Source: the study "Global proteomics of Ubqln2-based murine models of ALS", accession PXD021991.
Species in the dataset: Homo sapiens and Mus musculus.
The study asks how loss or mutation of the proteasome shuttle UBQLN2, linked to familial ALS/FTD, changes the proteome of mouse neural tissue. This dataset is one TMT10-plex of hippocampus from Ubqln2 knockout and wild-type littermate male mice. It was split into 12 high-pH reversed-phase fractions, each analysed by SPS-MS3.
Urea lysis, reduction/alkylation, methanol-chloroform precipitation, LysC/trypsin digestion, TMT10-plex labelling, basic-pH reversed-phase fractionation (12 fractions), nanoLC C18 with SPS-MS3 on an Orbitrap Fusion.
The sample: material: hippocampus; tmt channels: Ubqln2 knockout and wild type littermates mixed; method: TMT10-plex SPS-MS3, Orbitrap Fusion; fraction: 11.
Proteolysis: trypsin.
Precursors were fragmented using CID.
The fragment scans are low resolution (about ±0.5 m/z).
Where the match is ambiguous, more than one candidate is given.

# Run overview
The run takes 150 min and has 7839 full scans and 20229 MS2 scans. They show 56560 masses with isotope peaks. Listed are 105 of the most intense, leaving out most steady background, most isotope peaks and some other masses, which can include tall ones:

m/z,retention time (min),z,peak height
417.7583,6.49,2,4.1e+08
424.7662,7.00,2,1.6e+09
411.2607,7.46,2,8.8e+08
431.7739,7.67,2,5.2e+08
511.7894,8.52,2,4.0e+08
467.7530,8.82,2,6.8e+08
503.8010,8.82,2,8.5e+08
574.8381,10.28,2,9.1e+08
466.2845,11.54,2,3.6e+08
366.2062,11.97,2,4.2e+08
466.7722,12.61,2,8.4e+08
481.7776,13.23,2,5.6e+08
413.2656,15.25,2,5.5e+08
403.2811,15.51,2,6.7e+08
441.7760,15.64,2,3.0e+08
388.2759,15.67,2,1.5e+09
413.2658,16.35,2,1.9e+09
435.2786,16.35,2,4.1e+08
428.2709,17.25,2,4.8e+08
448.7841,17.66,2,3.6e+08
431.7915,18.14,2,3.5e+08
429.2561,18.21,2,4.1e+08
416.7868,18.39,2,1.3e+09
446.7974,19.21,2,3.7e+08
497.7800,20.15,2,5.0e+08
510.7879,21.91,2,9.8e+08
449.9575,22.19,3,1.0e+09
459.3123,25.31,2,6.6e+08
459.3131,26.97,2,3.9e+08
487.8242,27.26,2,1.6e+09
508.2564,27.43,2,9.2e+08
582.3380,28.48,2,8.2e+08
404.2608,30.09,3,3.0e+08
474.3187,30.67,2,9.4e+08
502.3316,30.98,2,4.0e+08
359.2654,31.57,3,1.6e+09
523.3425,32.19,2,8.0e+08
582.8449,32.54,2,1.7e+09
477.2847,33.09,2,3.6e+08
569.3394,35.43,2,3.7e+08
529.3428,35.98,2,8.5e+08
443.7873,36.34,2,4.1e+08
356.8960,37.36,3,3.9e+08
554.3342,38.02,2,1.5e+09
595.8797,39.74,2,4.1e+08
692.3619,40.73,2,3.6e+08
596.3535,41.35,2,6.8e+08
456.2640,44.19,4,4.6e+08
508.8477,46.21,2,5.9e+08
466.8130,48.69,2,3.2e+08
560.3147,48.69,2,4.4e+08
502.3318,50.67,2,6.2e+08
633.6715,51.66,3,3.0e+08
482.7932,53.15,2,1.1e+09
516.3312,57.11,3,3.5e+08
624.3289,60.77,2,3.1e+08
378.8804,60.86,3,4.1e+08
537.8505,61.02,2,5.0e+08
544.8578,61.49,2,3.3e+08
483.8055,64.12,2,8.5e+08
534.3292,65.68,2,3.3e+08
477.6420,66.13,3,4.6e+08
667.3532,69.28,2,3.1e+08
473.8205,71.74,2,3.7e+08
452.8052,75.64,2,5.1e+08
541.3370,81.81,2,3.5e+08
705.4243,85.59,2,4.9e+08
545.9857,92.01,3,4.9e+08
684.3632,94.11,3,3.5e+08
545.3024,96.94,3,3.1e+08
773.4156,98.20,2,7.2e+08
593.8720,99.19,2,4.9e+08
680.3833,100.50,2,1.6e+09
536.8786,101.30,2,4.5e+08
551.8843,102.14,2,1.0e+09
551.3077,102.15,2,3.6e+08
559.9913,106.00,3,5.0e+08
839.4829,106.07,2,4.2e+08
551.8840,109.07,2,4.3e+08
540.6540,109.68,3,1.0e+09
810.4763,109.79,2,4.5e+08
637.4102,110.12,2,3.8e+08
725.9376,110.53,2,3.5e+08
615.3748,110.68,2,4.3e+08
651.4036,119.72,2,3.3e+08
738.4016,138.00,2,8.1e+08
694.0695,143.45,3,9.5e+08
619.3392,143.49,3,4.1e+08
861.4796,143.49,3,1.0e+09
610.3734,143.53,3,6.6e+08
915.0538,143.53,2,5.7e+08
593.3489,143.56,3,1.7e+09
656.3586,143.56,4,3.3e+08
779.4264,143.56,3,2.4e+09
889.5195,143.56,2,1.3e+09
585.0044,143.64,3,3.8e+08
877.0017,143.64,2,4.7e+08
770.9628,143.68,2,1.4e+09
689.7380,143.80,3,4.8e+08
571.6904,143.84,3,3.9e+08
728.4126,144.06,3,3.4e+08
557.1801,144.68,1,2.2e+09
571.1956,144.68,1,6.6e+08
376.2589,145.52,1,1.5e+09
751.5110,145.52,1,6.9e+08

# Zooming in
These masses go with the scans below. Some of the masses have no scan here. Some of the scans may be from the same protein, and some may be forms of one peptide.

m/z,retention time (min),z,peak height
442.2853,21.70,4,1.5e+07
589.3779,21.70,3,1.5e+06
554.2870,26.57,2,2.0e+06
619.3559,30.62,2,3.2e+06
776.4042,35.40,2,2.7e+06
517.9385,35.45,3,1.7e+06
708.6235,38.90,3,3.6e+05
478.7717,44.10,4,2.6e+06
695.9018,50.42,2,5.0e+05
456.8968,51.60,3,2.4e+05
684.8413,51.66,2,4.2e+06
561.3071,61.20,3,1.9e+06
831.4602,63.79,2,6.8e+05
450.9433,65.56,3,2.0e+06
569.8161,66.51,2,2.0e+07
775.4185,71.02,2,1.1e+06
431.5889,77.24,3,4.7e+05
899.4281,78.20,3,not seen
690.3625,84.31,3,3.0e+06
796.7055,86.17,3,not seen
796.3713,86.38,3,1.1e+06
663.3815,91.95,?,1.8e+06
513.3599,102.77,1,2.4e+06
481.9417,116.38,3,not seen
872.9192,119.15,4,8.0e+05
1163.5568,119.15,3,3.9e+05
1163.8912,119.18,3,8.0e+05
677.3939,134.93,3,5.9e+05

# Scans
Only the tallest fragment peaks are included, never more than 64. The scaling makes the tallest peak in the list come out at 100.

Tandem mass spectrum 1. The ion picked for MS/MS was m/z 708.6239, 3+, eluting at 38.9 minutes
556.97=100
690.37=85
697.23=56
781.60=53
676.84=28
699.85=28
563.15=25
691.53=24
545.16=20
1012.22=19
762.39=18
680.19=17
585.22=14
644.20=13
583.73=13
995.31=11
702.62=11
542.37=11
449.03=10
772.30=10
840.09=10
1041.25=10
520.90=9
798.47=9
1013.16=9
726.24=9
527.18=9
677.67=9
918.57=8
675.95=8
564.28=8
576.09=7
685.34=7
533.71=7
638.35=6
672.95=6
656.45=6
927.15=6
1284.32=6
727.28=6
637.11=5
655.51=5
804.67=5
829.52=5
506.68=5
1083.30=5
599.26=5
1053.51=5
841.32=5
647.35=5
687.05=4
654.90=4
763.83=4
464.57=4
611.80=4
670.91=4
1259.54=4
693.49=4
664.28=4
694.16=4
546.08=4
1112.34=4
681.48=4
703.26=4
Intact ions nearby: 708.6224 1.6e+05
Suggested sequence: [TMT6plex]-C[Carbamidomethyl]FTC[Carbamidomethyl]ENAGDNYNC[Carbamidomethyl]NR
Confidence: high, 99%
Source protein: Ly6/PLAUR domain-containing protein 6B (Lypd6b, Q9D7F2)
Interpreted peaks: y3 449.03; y8^2 506.68; y9^2 542.37; y4-H2O 545.16; b7^2 556.97; y4 563.15; y4 M+1 564.28; b8-H2O^2 576.09; b8^2 585.22; y10^2 599.26; b10^2 699.85; precursor-H2O^3 702.62; y5 726.24; y5 M+1 727.28; b11-H2O^2 772.30; b11^2 781.60; y6 840.09; b13^2 918.57; b5 927.15; y8 1012.22; y8 M+1 1013.16; b6 1041.25; y9 1083.30; b7 1112.34; b9 1284.32

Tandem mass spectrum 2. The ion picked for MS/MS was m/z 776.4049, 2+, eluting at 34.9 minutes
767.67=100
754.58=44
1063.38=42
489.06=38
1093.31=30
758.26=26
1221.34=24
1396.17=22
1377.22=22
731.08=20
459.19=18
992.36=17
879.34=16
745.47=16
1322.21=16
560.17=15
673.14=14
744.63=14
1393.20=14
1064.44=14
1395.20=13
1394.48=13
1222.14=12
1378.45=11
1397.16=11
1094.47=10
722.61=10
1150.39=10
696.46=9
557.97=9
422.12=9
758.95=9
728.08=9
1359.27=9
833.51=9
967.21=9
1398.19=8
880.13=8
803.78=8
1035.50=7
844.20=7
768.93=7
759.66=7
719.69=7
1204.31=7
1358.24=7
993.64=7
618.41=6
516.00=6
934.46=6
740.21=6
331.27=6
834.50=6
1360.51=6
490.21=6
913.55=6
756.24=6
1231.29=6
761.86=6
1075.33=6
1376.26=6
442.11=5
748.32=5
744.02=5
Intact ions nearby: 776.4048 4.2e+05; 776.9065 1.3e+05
Suggested sequence: [TMT6plex]-TQTLC[Carbamidomethyl]TESVQR
Confidence: high, 99%
Source protein: A-kinase anchor protein SPHKAP (Sphkap, Q6NSW3)
Interpreted peaks: b1 331.27; b2-NH3 442.11; b2 459.19; y4 489.06; y4 M+1 490.21; b3 560.17; b4 673.14; precursor-H2O^2 767.67; b5 833.51; y7 879.34; b6 934.46; y8 992.36; a7 1035.50; b7 1063.38; b7 M+1 1064.44; y9-H2O 1075.33; y9 1093.31; y9 M+1 1094.47; b8 1150.39; y10-NH3 1204.31; y10 1221.34; y10 M+1 1222.14

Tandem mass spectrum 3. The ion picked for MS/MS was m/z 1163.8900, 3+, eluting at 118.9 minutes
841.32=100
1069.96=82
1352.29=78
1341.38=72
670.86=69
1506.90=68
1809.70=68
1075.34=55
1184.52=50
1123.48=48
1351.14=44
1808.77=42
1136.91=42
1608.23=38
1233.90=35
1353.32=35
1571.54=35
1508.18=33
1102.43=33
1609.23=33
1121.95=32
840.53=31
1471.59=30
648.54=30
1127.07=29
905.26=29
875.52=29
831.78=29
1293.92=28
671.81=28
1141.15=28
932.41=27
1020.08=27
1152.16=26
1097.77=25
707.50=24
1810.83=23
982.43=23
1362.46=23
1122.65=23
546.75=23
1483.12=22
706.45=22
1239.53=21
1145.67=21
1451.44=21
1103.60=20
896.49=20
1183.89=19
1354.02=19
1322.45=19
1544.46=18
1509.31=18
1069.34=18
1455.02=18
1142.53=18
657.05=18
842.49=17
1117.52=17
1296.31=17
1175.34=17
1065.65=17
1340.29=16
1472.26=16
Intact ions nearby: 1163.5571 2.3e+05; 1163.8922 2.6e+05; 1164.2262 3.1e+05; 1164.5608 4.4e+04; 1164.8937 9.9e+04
Suggested sequence: [TMT6plex]-SASAC[Carbamidomethyl]PTPTHTPQ[Deamidated]DSLTGVGGDVQEAFAQSSR
Confidence: low, 55%
Other candidates: [TMT6plex]-SASAC[Carbamidomethyl]PTPTHTPQDSLTGVGGDVQEAFAQSSR isolated at M+1 (very low, 25%); [TMT6plex]-SASAC[Carbamidomethyl]PTPTHTPQDSLTGVGGDVQEAFAQ[Deamidated]SSR (very low, 5%)
Source protein: Dystrobrevin alpha (Dtna, Q9D2N4)
Interpreted peaks (first sequence): b11^2 670.86; b5 706.45; b14^2 841.32; y18^2 905.26; b16-H2O^2 932.41; b19^2 1069.96; y21^2 1075.34; b9 1102.43; b9 M+1 1103.60; y10 1122.65; b21^2 1127.07; b22^2 1184.52; b23^2 1233.90; b10 1239.53; y25^2 1293.92; b11-H2O 1322.45; b25^2 1362.46; b27^2 1471.59; b28^2 1506.90; y29^2 1508.18; b29^2 1571.54; y18 1808.77

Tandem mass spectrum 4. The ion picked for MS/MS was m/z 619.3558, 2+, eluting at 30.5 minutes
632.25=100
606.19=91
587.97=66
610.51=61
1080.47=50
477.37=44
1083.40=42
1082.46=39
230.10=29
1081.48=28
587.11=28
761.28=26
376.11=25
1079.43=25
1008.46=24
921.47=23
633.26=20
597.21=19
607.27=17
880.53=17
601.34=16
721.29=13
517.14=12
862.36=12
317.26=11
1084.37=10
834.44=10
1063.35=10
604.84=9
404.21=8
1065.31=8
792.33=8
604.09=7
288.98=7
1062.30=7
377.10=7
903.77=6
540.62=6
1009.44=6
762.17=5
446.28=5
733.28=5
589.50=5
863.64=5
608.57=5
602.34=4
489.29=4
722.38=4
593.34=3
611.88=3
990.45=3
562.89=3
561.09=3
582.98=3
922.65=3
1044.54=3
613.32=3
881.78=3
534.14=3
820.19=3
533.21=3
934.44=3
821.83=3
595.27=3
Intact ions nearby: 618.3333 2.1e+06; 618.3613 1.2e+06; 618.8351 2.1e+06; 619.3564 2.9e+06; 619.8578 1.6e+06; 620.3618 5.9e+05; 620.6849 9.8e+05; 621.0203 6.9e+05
Suggested sequence: [TMT6plex]-SSLDETK[TMT6plex]
Confidence: high, 99%
Source protein: Paralemmin-3 (Palm3, A2TJV2)
Interpreted peaks: a1 288.98; b1 317.26; y1 or a2 376.11; b2 404.21; y2 477.37; a3 489.29; b3 517.14; y3 606.19; y3 M+1 607.27; precursor-H2O^2 610.51; b4 632.25; b4 M+1 633.26; y4 721.29; y4 M+1 722.38; a5 733.28; b5 761.28; b5 M+1 762.17; y5 834.44; b6 862.36; y6 921.47; y6 M+1 922.65

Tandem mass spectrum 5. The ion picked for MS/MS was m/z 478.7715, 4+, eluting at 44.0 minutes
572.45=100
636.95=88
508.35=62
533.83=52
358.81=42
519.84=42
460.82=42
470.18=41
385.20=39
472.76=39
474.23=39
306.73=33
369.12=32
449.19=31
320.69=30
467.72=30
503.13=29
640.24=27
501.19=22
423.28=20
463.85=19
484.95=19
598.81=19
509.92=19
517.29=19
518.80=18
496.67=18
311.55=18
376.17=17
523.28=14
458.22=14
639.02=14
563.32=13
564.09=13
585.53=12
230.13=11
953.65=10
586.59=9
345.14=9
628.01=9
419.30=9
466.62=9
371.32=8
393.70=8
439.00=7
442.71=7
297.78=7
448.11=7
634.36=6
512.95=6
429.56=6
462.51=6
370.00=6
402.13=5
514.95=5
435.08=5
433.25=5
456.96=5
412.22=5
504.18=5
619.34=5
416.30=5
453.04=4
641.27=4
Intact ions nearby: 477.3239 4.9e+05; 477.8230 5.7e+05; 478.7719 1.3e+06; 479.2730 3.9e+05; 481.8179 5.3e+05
Suggested sequence: [TMT6plex]-DASHEQAVEAIRK[TMT6plex]
Confidence: high, 99%
Source protein: Multiple PDZ domain protein (Mpdz, Q8VBX6)
Interpreted peaks: b4^2 320.69; b1 345.14; y4^2 358.81; y1 376.17; b5^2 385.20; b2 416.30; y5^2 423.28; b6^2 449.19; y6-H2O^2 463.85; y6^2 472.76; precursor-H2O^4 474.23; b7^2 484.95; b3 503.13; b3 M+1 504.18; y7^2 508.35; y8^2 572.45; b9^2 598.81; y9-H2O^2 628.01; b10^2 634.36; y9^2 636.95; b4 640.24; b4 M+1 641.27

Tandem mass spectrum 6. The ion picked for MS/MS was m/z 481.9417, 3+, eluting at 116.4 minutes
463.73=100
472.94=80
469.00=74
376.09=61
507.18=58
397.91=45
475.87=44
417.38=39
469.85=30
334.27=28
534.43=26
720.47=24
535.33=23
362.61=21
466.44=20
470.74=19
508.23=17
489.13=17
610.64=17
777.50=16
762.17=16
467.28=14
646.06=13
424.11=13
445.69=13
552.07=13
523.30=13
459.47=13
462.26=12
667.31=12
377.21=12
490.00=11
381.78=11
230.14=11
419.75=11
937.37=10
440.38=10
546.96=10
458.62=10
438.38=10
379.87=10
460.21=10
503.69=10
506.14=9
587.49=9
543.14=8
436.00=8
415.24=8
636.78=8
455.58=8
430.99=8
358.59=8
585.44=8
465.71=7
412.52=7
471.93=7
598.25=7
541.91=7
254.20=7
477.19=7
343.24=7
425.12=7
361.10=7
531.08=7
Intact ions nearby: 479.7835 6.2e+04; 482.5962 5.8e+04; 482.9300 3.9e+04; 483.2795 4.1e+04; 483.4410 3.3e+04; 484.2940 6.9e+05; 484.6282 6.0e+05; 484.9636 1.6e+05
Suggested sequence: [TMT6plex]-LTYLGC[Carbamidomethyl]MK[TMT6plex]
Confidence: fairly high, 95%
Source protein: Rab GTPase-activating protein 1-like (Rabgap1l, A6H6A9)
Interpreted peaks: y2^2 254.20; y3^2 334.27; b1 343.24; y4^2 362.61; y1 376.09; y1 M+1 377.21; b6^2 469.00; precursor-H2O^3 475.87; y2 507.18; y2 M+1 508.23; y3 667.31; b4 720.47; b5 777.50; b6 937.37

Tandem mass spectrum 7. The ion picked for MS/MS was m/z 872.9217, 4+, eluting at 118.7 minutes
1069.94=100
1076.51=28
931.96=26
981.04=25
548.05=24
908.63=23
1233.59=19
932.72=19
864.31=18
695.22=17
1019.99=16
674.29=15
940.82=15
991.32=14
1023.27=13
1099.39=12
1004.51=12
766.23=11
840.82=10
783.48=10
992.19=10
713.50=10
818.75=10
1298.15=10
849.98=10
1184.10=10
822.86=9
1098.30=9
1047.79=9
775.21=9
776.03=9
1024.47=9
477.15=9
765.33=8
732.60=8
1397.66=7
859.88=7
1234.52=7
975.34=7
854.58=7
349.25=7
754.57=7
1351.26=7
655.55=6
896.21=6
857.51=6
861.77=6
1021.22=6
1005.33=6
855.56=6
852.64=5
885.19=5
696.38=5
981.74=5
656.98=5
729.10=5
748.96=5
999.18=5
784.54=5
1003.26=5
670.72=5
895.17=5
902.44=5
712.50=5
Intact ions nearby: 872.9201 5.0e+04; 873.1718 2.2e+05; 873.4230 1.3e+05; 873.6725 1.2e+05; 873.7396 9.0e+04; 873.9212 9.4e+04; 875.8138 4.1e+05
Suggested sequence: [TMT6plex]-SASAC[Carbamidomethyl]PTPTHTPQDSLTGVGGDVQEAFAQSSR
Confidence: high, 99%
Source protein: Dystrobrevin alpha (Dtna, Q9D2N4)
Interpreted peaks: y4 477.15; y5 548.05; b11^2 670.72; y6 695.22; y6 M+1 696.38; y7 766.23; a6 775.21; b13^2 783.48; b14^2 840.82; y8 895.17; b16-H2O^2 931.96; b16^2 940.82; b17^2 991.32; b18^2 1019.99; y9 1023.27; y9 M+1 1024.47; b19^2 1069.94; b20^2 1098.30; b22^2 1184.10; b23^2 1233.59; b26^2 1397.66

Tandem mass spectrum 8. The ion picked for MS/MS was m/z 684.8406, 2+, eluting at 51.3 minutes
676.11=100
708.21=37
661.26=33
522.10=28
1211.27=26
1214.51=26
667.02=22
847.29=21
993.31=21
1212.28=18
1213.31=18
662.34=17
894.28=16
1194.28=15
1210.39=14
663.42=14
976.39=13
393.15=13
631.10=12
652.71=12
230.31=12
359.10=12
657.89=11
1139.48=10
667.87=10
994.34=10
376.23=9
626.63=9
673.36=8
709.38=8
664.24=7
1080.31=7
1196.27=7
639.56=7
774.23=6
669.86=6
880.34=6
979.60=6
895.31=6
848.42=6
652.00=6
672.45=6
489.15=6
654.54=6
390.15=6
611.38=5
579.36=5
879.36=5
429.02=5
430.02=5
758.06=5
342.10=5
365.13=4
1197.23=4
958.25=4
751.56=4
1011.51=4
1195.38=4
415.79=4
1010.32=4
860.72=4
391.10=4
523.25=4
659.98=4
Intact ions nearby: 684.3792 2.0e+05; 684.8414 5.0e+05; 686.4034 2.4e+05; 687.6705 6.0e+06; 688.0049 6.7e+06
Suggested sequence: [TMT6plex]-YEGEWVSNR
Confidence: high, 99%
Source protein: Junctophilin-3 (Jph3, Q9ET77)
Interpreted peaks: y3-NH3 359.10; a1 365.13; y3 376.23; b1 393.15; b2 522.10; b2 M+1 523.25; y5 661.26; y5 M+1 662.34; precursor-H2O^2 676.11; b4 708.21; b4 M+1 709.38; y7 847.29; y7 M+1 848.42; b5 894.28; b5 M+1 895.31; y8-H2O 958.25; y8 976.39; b6 993.31; b6 M+1 994.34; b7 1080.31

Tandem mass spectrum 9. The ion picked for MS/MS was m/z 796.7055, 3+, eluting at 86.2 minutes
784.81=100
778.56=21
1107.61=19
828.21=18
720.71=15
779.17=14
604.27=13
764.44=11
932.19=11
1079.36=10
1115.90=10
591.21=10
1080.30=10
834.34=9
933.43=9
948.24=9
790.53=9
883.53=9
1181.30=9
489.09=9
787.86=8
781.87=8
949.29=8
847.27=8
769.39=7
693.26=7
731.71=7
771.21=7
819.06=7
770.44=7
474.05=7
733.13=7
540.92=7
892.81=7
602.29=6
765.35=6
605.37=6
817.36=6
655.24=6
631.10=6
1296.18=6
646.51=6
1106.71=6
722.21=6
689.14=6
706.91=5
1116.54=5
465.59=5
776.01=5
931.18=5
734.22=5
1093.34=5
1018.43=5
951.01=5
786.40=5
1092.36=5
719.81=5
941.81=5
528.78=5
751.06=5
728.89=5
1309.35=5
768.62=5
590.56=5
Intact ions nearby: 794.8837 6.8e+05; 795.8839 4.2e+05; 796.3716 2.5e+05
Suggested sequence: [TMT6plex]-IMQSQDFTDGSNTEDSNLR isolated at M+1
Confidence: fairly high, 90%
Other candidates: [TMT6plex]-IMQSQ[Deamidated]DFTDGSNTEDSNLR (very low, 5%)
Source protein: Early estrogen-induced gene 1 protein (Eeig1, Q78T81)
Interpreted peaks (first sequence): b2 474.05; y4 489.09; b3 602.29; y5 or y11^2 604.27; b4 689.14; b11^2 720.71; y6 733.13; precursor-H2O^3 790.53; b5 817.36; b13^2 828.21; y7 834.34; b14-H2O^2 883.53; b6 932.19; y8 948.24; b7 1079.36; y10 1092.36

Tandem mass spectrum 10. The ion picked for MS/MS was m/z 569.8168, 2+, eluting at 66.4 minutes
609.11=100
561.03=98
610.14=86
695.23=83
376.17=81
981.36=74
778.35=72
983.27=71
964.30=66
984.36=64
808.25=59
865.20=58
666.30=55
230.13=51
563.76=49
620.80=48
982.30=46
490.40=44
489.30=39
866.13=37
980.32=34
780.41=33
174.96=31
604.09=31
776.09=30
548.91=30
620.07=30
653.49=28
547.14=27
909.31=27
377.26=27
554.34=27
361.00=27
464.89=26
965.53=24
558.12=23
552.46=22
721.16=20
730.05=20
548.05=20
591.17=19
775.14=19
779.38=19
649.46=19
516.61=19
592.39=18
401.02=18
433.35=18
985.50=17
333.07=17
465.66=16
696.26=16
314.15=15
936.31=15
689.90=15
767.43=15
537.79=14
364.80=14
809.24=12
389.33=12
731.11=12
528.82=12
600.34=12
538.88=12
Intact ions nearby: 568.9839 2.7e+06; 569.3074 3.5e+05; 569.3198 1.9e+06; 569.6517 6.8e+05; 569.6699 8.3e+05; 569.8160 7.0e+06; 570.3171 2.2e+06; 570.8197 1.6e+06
Suggested sequence: [TMT6plex]-MGYNIGVR
Confidence: high, 98%
Source protein: Trafficking protein particle complex subunit 3 (Trappc3, O55013)
Interpreted peaks: y1 174.96; a1 333.07; b1 361.00; y5 558.12; precursor-H2O^2 561.03; b4 695.23; b4 M+1 696.26; y6 721.16; y7 778.35; y7 M+1 779.38; b5 808.25; b5 M+1 809.24; b6 865.20; b6 M+1 866.13; b7 964.30

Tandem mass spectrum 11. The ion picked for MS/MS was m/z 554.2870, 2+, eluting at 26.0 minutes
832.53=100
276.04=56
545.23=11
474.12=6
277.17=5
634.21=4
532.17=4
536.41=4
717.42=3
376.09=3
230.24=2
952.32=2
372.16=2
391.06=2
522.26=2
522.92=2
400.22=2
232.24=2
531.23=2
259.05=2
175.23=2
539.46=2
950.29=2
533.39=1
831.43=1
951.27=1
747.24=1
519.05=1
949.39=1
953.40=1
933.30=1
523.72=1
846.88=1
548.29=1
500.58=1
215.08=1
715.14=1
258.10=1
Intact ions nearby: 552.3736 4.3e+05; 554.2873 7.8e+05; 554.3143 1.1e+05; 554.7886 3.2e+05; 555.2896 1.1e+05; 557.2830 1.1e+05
Suggested sequence: [TMT6plex]-GIMGEDTR
Confidence: fairly high, 95%
Source protein: A-kinase anchor protein SPHKAP (Sphkap, Q6NSW3)
Interpreted peaks: y2 276.04; a2 372.16; y3 391.06; precursor-H2O^2 545.23; b5 717.42; b6 832.53

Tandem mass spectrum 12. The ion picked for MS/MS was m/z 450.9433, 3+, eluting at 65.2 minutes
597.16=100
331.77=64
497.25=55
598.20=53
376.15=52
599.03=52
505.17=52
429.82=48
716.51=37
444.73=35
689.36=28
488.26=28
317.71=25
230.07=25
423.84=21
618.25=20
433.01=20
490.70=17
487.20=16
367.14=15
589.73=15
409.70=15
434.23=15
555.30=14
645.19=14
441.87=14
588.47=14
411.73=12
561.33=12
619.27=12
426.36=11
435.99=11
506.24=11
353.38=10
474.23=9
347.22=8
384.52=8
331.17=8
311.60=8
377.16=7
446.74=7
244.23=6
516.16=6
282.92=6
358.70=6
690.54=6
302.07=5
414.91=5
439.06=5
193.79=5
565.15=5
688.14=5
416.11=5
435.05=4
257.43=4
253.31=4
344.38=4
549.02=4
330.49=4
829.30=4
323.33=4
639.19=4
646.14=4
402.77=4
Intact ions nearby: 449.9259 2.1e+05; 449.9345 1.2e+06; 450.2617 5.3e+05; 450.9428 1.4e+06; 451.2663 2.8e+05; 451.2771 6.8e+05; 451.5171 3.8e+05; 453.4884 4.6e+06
Suggested sequence: [TMT6plex]-RFEALEK[TMT6plex]
Confidence: high, 99%
Source protein: Glutathione S-transferase Mu 5 (Gstm5, P48774) (or a close relative)
Interpreted peaks: b3^2 331.77; b4^2 367.14; y1 376.15; y1 M+1 377.16; y5^2 409.70; b5^2 423.84; precursor-H2O^3 444.73; y2-H2O 487.20; b6^2 or y2-NH3 488.26; y2 505.17; y2 M+1 506.24; b2-NH3 516.16; y3 618.25; b3-NH3 645.19; b3-NH3 M+1 646.14; y4 689.36; y4 M+1 690.54

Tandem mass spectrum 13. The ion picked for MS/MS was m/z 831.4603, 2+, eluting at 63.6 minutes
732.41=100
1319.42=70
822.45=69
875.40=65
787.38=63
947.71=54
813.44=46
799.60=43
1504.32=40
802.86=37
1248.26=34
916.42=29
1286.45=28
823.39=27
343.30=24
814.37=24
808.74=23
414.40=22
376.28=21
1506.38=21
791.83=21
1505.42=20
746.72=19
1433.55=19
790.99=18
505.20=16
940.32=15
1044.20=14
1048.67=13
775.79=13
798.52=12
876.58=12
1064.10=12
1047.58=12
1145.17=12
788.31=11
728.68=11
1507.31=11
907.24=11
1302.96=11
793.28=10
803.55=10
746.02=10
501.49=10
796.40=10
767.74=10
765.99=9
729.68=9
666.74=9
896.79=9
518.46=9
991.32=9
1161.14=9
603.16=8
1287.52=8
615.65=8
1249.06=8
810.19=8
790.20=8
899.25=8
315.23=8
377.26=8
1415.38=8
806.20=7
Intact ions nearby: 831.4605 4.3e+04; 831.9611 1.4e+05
Suggested sequence: [TMT6plex]-IASNGDEQLEK[TMT6plex]
Confidence: high, 99%
Source protein: Rab GTPase-activating protein 1-like (Rabgap1l, A6H6A9)
Interpreted peaks: a1 315.23; b1 343.30; y1 376.28; b2 414.40; b3 501.49; y2 505.20; b6 787.38; b6 M+1 788.31; precursor-H2O^2 822.45; y5 875.40; y5 M+1 876.58; b7 916.42; y7 1047.58; y9 1248.26; y9 M+1 1249.06; b10 1286.45; b10 M+1 1287.52; y10 1319.42

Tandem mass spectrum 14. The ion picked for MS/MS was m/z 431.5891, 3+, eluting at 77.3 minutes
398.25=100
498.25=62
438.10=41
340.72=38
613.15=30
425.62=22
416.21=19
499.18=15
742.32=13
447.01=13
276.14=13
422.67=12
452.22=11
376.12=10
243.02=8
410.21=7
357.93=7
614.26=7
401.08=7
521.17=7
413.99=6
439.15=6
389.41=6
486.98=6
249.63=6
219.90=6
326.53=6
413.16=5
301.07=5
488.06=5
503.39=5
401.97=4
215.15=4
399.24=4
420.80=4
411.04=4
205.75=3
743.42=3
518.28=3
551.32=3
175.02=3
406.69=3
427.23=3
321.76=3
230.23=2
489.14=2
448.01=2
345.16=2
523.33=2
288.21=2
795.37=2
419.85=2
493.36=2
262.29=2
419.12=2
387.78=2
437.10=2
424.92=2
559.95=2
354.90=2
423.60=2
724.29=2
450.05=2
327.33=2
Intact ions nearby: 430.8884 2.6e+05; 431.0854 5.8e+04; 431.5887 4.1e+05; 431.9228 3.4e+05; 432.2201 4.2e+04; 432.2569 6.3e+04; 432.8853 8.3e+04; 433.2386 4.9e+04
Suggested sequence: [TMT6plex]-AHLEDPLLR
Confidence: high, 99%
Source protein: A-kinase anchor protein 6 (Akap6, Q2VEB4)
Interpreted peaks: y1 175.02; y4^2 249.63; b3^2 276.14; b1 301.07; b4^2 340.72; b5^2 398.25; y3 401.08; a2 410.21; precursor-H2O^3 425.62; b2 438.10; b2 M+1 439.15; b6^2 447.01; y4 498.25; y4 M+1 499.18; y5 613.15; y5 M+1 614.26; y6 742.32; y6 M+1 743.42; b5 795.37

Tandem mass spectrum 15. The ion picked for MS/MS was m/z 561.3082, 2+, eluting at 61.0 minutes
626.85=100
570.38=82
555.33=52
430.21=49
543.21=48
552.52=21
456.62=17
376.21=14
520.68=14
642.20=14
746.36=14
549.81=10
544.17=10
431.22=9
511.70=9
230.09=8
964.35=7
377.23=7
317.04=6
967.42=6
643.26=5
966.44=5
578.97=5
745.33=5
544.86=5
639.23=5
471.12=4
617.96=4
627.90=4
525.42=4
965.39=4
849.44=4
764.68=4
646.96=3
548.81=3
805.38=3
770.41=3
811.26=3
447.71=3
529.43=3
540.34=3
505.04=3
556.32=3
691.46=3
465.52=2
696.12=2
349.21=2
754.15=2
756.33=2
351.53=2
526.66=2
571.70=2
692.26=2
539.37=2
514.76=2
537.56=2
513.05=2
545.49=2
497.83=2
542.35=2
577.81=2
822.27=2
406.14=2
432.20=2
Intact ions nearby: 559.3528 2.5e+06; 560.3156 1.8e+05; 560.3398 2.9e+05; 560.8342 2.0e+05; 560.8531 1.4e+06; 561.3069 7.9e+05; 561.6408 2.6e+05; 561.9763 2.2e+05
Suggested sequence: unassigned

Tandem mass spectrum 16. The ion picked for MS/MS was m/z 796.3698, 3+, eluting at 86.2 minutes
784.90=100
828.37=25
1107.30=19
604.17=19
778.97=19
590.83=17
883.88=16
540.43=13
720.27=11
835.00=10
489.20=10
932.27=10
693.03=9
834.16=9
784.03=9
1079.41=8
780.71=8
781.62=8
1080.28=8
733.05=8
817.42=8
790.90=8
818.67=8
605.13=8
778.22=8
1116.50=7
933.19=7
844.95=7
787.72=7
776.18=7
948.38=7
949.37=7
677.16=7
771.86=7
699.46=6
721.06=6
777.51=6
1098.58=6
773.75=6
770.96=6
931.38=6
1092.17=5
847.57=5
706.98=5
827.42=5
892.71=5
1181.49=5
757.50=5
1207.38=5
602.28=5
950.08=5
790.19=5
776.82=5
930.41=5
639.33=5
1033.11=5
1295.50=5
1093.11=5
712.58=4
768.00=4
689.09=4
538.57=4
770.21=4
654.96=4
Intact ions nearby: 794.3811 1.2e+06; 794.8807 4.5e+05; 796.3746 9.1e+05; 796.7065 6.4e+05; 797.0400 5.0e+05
Suggested sequence: [TMT6plex]-IMQSQDFTDGSNTEDSNLR
Confidence: high, 99%
Source protein: Early estrogen-induced gene 1 protein (Eeig1, Q78T81)
Interpreted peaks: y4 489.20; b7^2 540.43; b8^2 590.83; b3 602.28; y5 or y11^2 604.17; b11^2 720.27; b5 817.42; b13^2 828.37; y7 834.16; b6 932.27; b6 M+1 933.19; b7 1079.41; b18^2 1107.30; y11 1207.38; b9 1295.50

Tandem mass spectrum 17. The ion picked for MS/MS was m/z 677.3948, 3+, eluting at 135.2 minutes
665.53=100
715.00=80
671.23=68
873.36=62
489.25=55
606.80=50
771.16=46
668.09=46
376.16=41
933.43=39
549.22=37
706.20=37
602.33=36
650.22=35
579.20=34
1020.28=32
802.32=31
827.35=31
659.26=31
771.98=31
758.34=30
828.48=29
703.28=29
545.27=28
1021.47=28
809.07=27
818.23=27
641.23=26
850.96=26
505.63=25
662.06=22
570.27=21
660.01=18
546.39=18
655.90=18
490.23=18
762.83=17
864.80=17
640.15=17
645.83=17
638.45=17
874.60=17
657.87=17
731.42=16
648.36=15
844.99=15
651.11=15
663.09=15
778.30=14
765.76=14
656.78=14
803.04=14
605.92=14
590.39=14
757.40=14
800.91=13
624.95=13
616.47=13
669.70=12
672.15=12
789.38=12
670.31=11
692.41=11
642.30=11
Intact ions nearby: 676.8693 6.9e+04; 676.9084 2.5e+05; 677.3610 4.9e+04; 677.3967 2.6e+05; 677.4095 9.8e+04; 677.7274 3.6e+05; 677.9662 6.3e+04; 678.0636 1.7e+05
Suggested sequence: [TMT6plex]-GGFVLVAHSDSEILK[TMT6plex]
Confidence: high, 99%
Source protein: Junctophilin-3 (Jph3, Q9ET77)
Interpreted peaks: y1 376.16; y2 489.25; y2 M+1 490.23; b8^2 505.63; b9^2 549.22; y8^2 579.20; y3 602.33; b10^2 606.80; b11-H2O^2 641.23; b11^2 650.22; precursor-H2O^3 671.23; b5 703.28; b12^2 715.00; y4 731.42; b13^2 771.16; b6 802.32; b7 873.36; y6 933.43

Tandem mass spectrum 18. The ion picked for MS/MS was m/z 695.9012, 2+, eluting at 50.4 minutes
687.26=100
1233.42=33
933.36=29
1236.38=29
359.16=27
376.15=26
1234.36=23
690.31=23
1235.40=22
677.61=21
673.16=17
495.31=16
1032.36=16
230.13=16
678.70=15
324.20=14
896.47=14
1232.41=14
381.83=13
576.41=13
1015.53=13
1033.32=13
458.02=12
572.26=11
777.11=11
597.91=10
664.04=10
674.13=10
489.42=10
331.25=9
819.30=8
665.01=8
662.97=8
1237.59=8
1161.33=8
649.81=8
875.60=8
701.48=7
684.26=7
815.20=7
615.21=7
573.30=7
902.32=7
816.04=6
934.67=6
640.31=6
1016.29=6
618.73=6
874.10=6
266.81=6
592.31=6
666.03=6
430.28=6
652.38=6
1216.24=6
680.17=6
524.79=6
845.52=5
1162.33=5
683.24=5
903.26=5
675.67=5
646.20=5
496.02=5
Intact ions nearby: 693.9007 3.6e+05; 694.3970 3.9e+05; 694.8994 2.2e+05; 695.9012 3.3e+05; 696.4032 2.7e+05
Suggested sequence: [TMT6plex]-EVNENSLK[TMT6plex]
Confidence: high, 99%
Source protein: T-cell activation inhibitor, mitochondrial (TCAIM, Q66JZ4)
Interpreted peaks: a1 331.25; b1 359.16; y1 376.15; a2 430.28; b2 458.02; y2 489.42; b3 572.26; y3 576.41; b4-H2O 683.24; b4-NH3 684.26; precursor-H2O^2 687.26; y4 690.31; b4 701.48; b5 815.20; y5 819.30; b6 902.32; y6 933.36; b7 or y7-NH3 1015.53; y7 1032.36; y7 M+1 1033.32

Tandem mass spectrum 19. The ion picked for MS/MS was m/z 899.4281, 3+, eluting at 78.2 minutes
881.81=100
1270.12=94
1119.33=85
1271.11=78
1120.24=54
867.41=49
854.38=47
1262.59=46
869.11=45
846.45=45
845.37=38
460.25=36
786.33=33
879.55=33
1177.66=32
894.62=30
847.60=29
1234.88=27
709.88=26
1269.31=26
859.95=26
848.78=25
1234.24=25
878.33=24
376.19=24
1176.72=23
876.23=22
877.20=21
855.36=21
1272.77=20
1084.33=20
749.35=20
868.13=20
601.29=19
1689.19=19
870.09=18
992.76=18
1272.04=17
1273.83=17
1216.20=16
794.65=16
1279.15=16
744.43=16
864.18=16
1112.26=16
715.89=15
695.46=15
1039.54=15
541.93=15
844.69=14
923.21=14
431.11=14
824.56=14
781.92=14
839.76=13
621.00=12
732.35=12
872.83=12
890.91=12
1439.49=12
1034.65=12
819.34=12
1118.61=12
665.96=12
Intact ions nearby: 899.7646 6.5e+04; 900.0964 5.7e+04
Suggested sequence: [TMT6plex]-DDC[Carbamidomethyl]EQMTGLC[Carbamidomethyl]SC[Carbamidomethyl]RPGVAGPK[TMT6plex]
Confidence: high, 99%
Source protein: Agrin (Agrn, A2ASQ1)
Interpreted peaks: y1 376.19; b2 460.25; y4 601.29; b4 749.35; y13^2 794.65; y14^2 845.37; y7 854.38; y7 M+1 855.36; b17^2 1084.33; b18^2 1112.26; y18^2 1119.33; y19^2 1176.72; b10 1439.49

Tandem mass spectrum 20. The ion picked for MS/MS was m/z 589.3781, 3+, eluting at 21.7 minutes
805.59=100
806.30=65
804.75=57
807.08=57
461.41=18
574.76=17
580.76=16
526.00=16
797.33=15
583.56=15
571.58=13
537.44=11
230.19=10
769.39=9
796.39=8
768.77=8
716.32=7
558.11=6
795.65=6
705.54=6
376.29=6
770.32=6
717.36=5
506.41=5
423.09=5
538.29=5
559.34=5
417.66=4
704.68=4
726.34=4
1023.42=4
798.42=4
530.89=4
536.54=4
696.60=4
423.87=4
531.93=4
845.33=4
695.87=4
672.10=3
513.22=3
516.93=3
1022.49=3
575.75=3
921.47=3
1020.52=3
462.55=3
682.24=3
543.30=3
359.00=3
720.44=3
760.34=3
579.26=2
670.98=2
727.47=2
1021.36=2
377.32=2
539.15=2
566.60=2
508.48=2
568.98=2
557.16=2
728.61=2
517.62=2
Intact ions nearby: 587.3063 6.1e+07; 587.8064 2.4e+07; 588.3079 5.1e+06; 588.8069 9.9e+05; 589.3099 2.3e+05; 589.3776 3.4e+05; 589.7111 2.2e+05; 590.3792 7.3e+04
Suggested sequence: [TMT6plex]-K[TMT6plex]EESTK[TMT6plex]K[TMT6plex]
Confidence: fairly high, 90%
Source protein: Microtubule-associated protein 1B (Map1b, P14873)
Interpreted peaks: y1 376.29; y4^2 461.41; y5^2 526.00; precursor-H2O^3 583.56; y4 921.47

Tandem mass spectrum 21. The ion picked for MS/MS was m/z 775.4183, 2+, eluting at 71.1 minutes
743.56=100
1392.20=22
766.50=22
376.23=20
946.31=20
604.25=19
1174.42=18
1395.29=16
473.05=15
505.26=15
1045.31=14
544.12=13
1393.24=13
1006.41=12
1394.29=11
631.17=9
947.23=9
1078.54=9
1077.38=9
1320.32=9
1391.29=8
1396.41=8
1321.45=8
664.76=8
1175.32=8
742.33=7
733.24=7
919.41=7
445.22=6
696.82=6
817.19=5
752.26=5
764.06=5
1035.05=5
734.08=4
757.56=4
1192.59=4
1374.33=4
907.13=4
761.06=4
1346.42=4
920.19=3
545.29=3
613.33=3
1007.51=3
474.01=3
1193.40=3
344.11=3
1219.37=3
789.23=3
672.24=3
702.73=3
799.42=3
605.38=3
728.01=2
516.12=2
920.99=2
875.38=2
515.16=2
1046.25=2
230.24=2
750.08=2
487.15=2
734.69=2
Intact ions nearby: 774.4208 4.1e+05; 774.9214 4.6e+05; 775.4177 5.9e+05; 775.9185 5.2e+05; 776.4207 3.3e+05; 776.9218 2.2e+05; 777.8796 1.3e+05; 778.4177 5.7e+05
Suggested sequence: [TMT6plex]-GGEASWEVEK[TMT6plex]
Confidence: high, 99%
Source protein: Paralemmin-3 (Palm3, A2TJV2)
Interpreted peaks: b2 344.11; y1 376.23; a3 445.22; b3 473.05; b3 M+1 474.01; y2-H2O 487.15; y2 505.26; a4 516.12; b4 544.12; b4 M+1 545.29; y3 604.25; y3 M+1 605.38; b5-H2O 613.33; b5 631.17; y4 733.24; precursor-H2O^2 766.50; b6 817.19; y5 919.41; b7 946.31; b7 M+1 947.23; y6 1006.41; y6 M+1 1007.51; b8 1045.31; b8 M+1 1046.25; y7 1077.38; b9 1174.42; b9 M+1 1175.32

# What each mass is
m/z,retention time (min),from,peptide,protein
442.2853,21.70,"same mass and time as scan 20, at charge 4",[TMT6plex]-K[TMT6plex]EESTK[TMT6plex]K[TMT6plex],Map1b
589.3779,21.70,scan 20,[TMT6plex]-K[TMT6plex]EESTK[TMT6plex]K[TMT6plex],Map1b
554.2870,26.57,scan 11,[TMT6plex]-GIMGEDTR,Sphkap
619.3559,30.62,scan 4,[TMT6plex]-SSLDETK[TMT6plex],Palm3
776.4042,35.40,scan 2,[TMT6plex]-TQTLC[Carbamidomethyl]TESVQR,Sphkap
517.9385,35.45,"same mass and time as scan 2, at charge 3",[TMT6plex]-TQTLC[Carbamidomethyl]TESVQR,Sphkap
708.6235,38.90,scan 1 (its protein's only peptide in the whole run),[TMT6plex]-C[Carbamidomethyl]FTC[Carbamidomethyl]ENAGDNYNC[Carbamidomethyl]NR,Lypd6b (rests on one peptide)
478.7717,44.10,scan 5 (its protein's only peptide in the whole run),[TMT6plex]-DASHEQAVEAIRK[TMT6plex],Mpdz (rests on one peptide)
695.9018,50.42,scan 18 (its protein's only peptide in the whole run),[TMT6plex]-EVNENSLK[TMT6plex],TCAIM (rests on one peptide)
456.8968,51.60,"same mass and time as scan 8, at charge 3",[TMT6plex]-YEGEWVSNR,Jph3
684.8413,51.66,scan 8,[TMT6plex]-YEGEWVSNR,Jph3
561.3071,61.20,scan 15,not assigned,-
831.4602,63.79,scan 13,[TMT6plex]-IASNGDEQLEK[TMT6plex],Rabgap1l
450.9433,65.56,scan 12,[TMT6plex]-RFEALEK[TMT6plex],Gstm5 (or a close relative)
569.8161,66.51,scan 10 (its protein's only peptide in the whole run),[TMT6plex]-MGYNIGVR,Trappc3 (rests on one peptide)
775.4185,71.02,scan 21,[TMT6plex]-GGEASWEVEK[TMT6plex],Palm3
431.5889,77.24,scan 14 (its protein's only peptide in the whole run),[TMT6plex]-AHLEDPLLR,Akap6 (rests on one peptide)
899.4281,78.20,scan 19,[TMT6plex]-DDC[Carbamidomethyl]EQMTGLC[Carbamidomethyl]SC[Carbamidomethyl]RPGVAGPK[TMT6plex],Agrn
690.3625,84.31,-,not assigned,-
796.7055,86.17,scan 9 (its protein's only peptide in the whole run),[TMT6plex]-IMQSQDFTDGSNTEDSNLR isolated at M+1,Eeig1 (rests on one peptide)
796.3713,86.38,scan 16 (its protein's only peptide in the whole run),[TMT6plex]-IMQSQDFTDGSNTEDSNLR,Eeig1 (rests on one peptide)
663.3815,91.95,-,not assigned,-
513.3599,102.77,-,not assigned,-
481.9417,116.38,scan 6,[TMT6plex]-LTYLGC[Carbamidomethyl]MK[TMT6plex],Rabgap1l
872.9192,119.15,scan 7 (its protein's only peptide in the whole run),[TMT6plex]-SASAC[Carbamidomethyl]PTPTHTPQDSLTGVGGDVQEAFAQSSR,Dtna (rests on one peptide)
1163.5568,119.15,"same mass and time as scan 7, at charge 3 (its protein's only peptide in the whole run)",[TMT6plex]-SASAC[Carbamidomethyl]PTPTHTPQDSLTGVGGDVQEAFAQSSR,Dtna (rests on one peptide)
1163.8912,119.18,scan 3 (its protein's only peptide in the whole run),[TMT6plex]-SASAC[Carbamidomethyl]PTPTHTPQ[Deamidated]DSLTGVGGDVQEAFAQSSR (modification uncertain),Dtna (rests on one peptide)
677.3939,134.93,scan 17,[TMT6plex]-GGFVLVAHSDSEILK[TMT6plex],Jph3

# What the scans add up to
- Scans 2 and 11: 2 peptides of A-kinase anchor protein SPHKAP (Sphkap, Q6NSW3). These scans cover residues 654-664 and 818-825 of its 1687 residues.
- Scans 4 and 21: 2 peptides of Paralemmin-3 (Palm3, A2TJV2). These scans cover residues 393-402 and 544-550 of its 734 residues.
- Scans 6 and 13: 2 peptides of Rab GTPase-activating protein 1-like (Rabgap1l, A6H6A9). These scans cover residues 47-57 and 134-141 of its 815 residues.
- Scans 8 and 17: 2 peptides of Junctophilin-3 (Jph3, Q9ET77). These scans cover residues 194-208 and 311-319 of its 744 residues.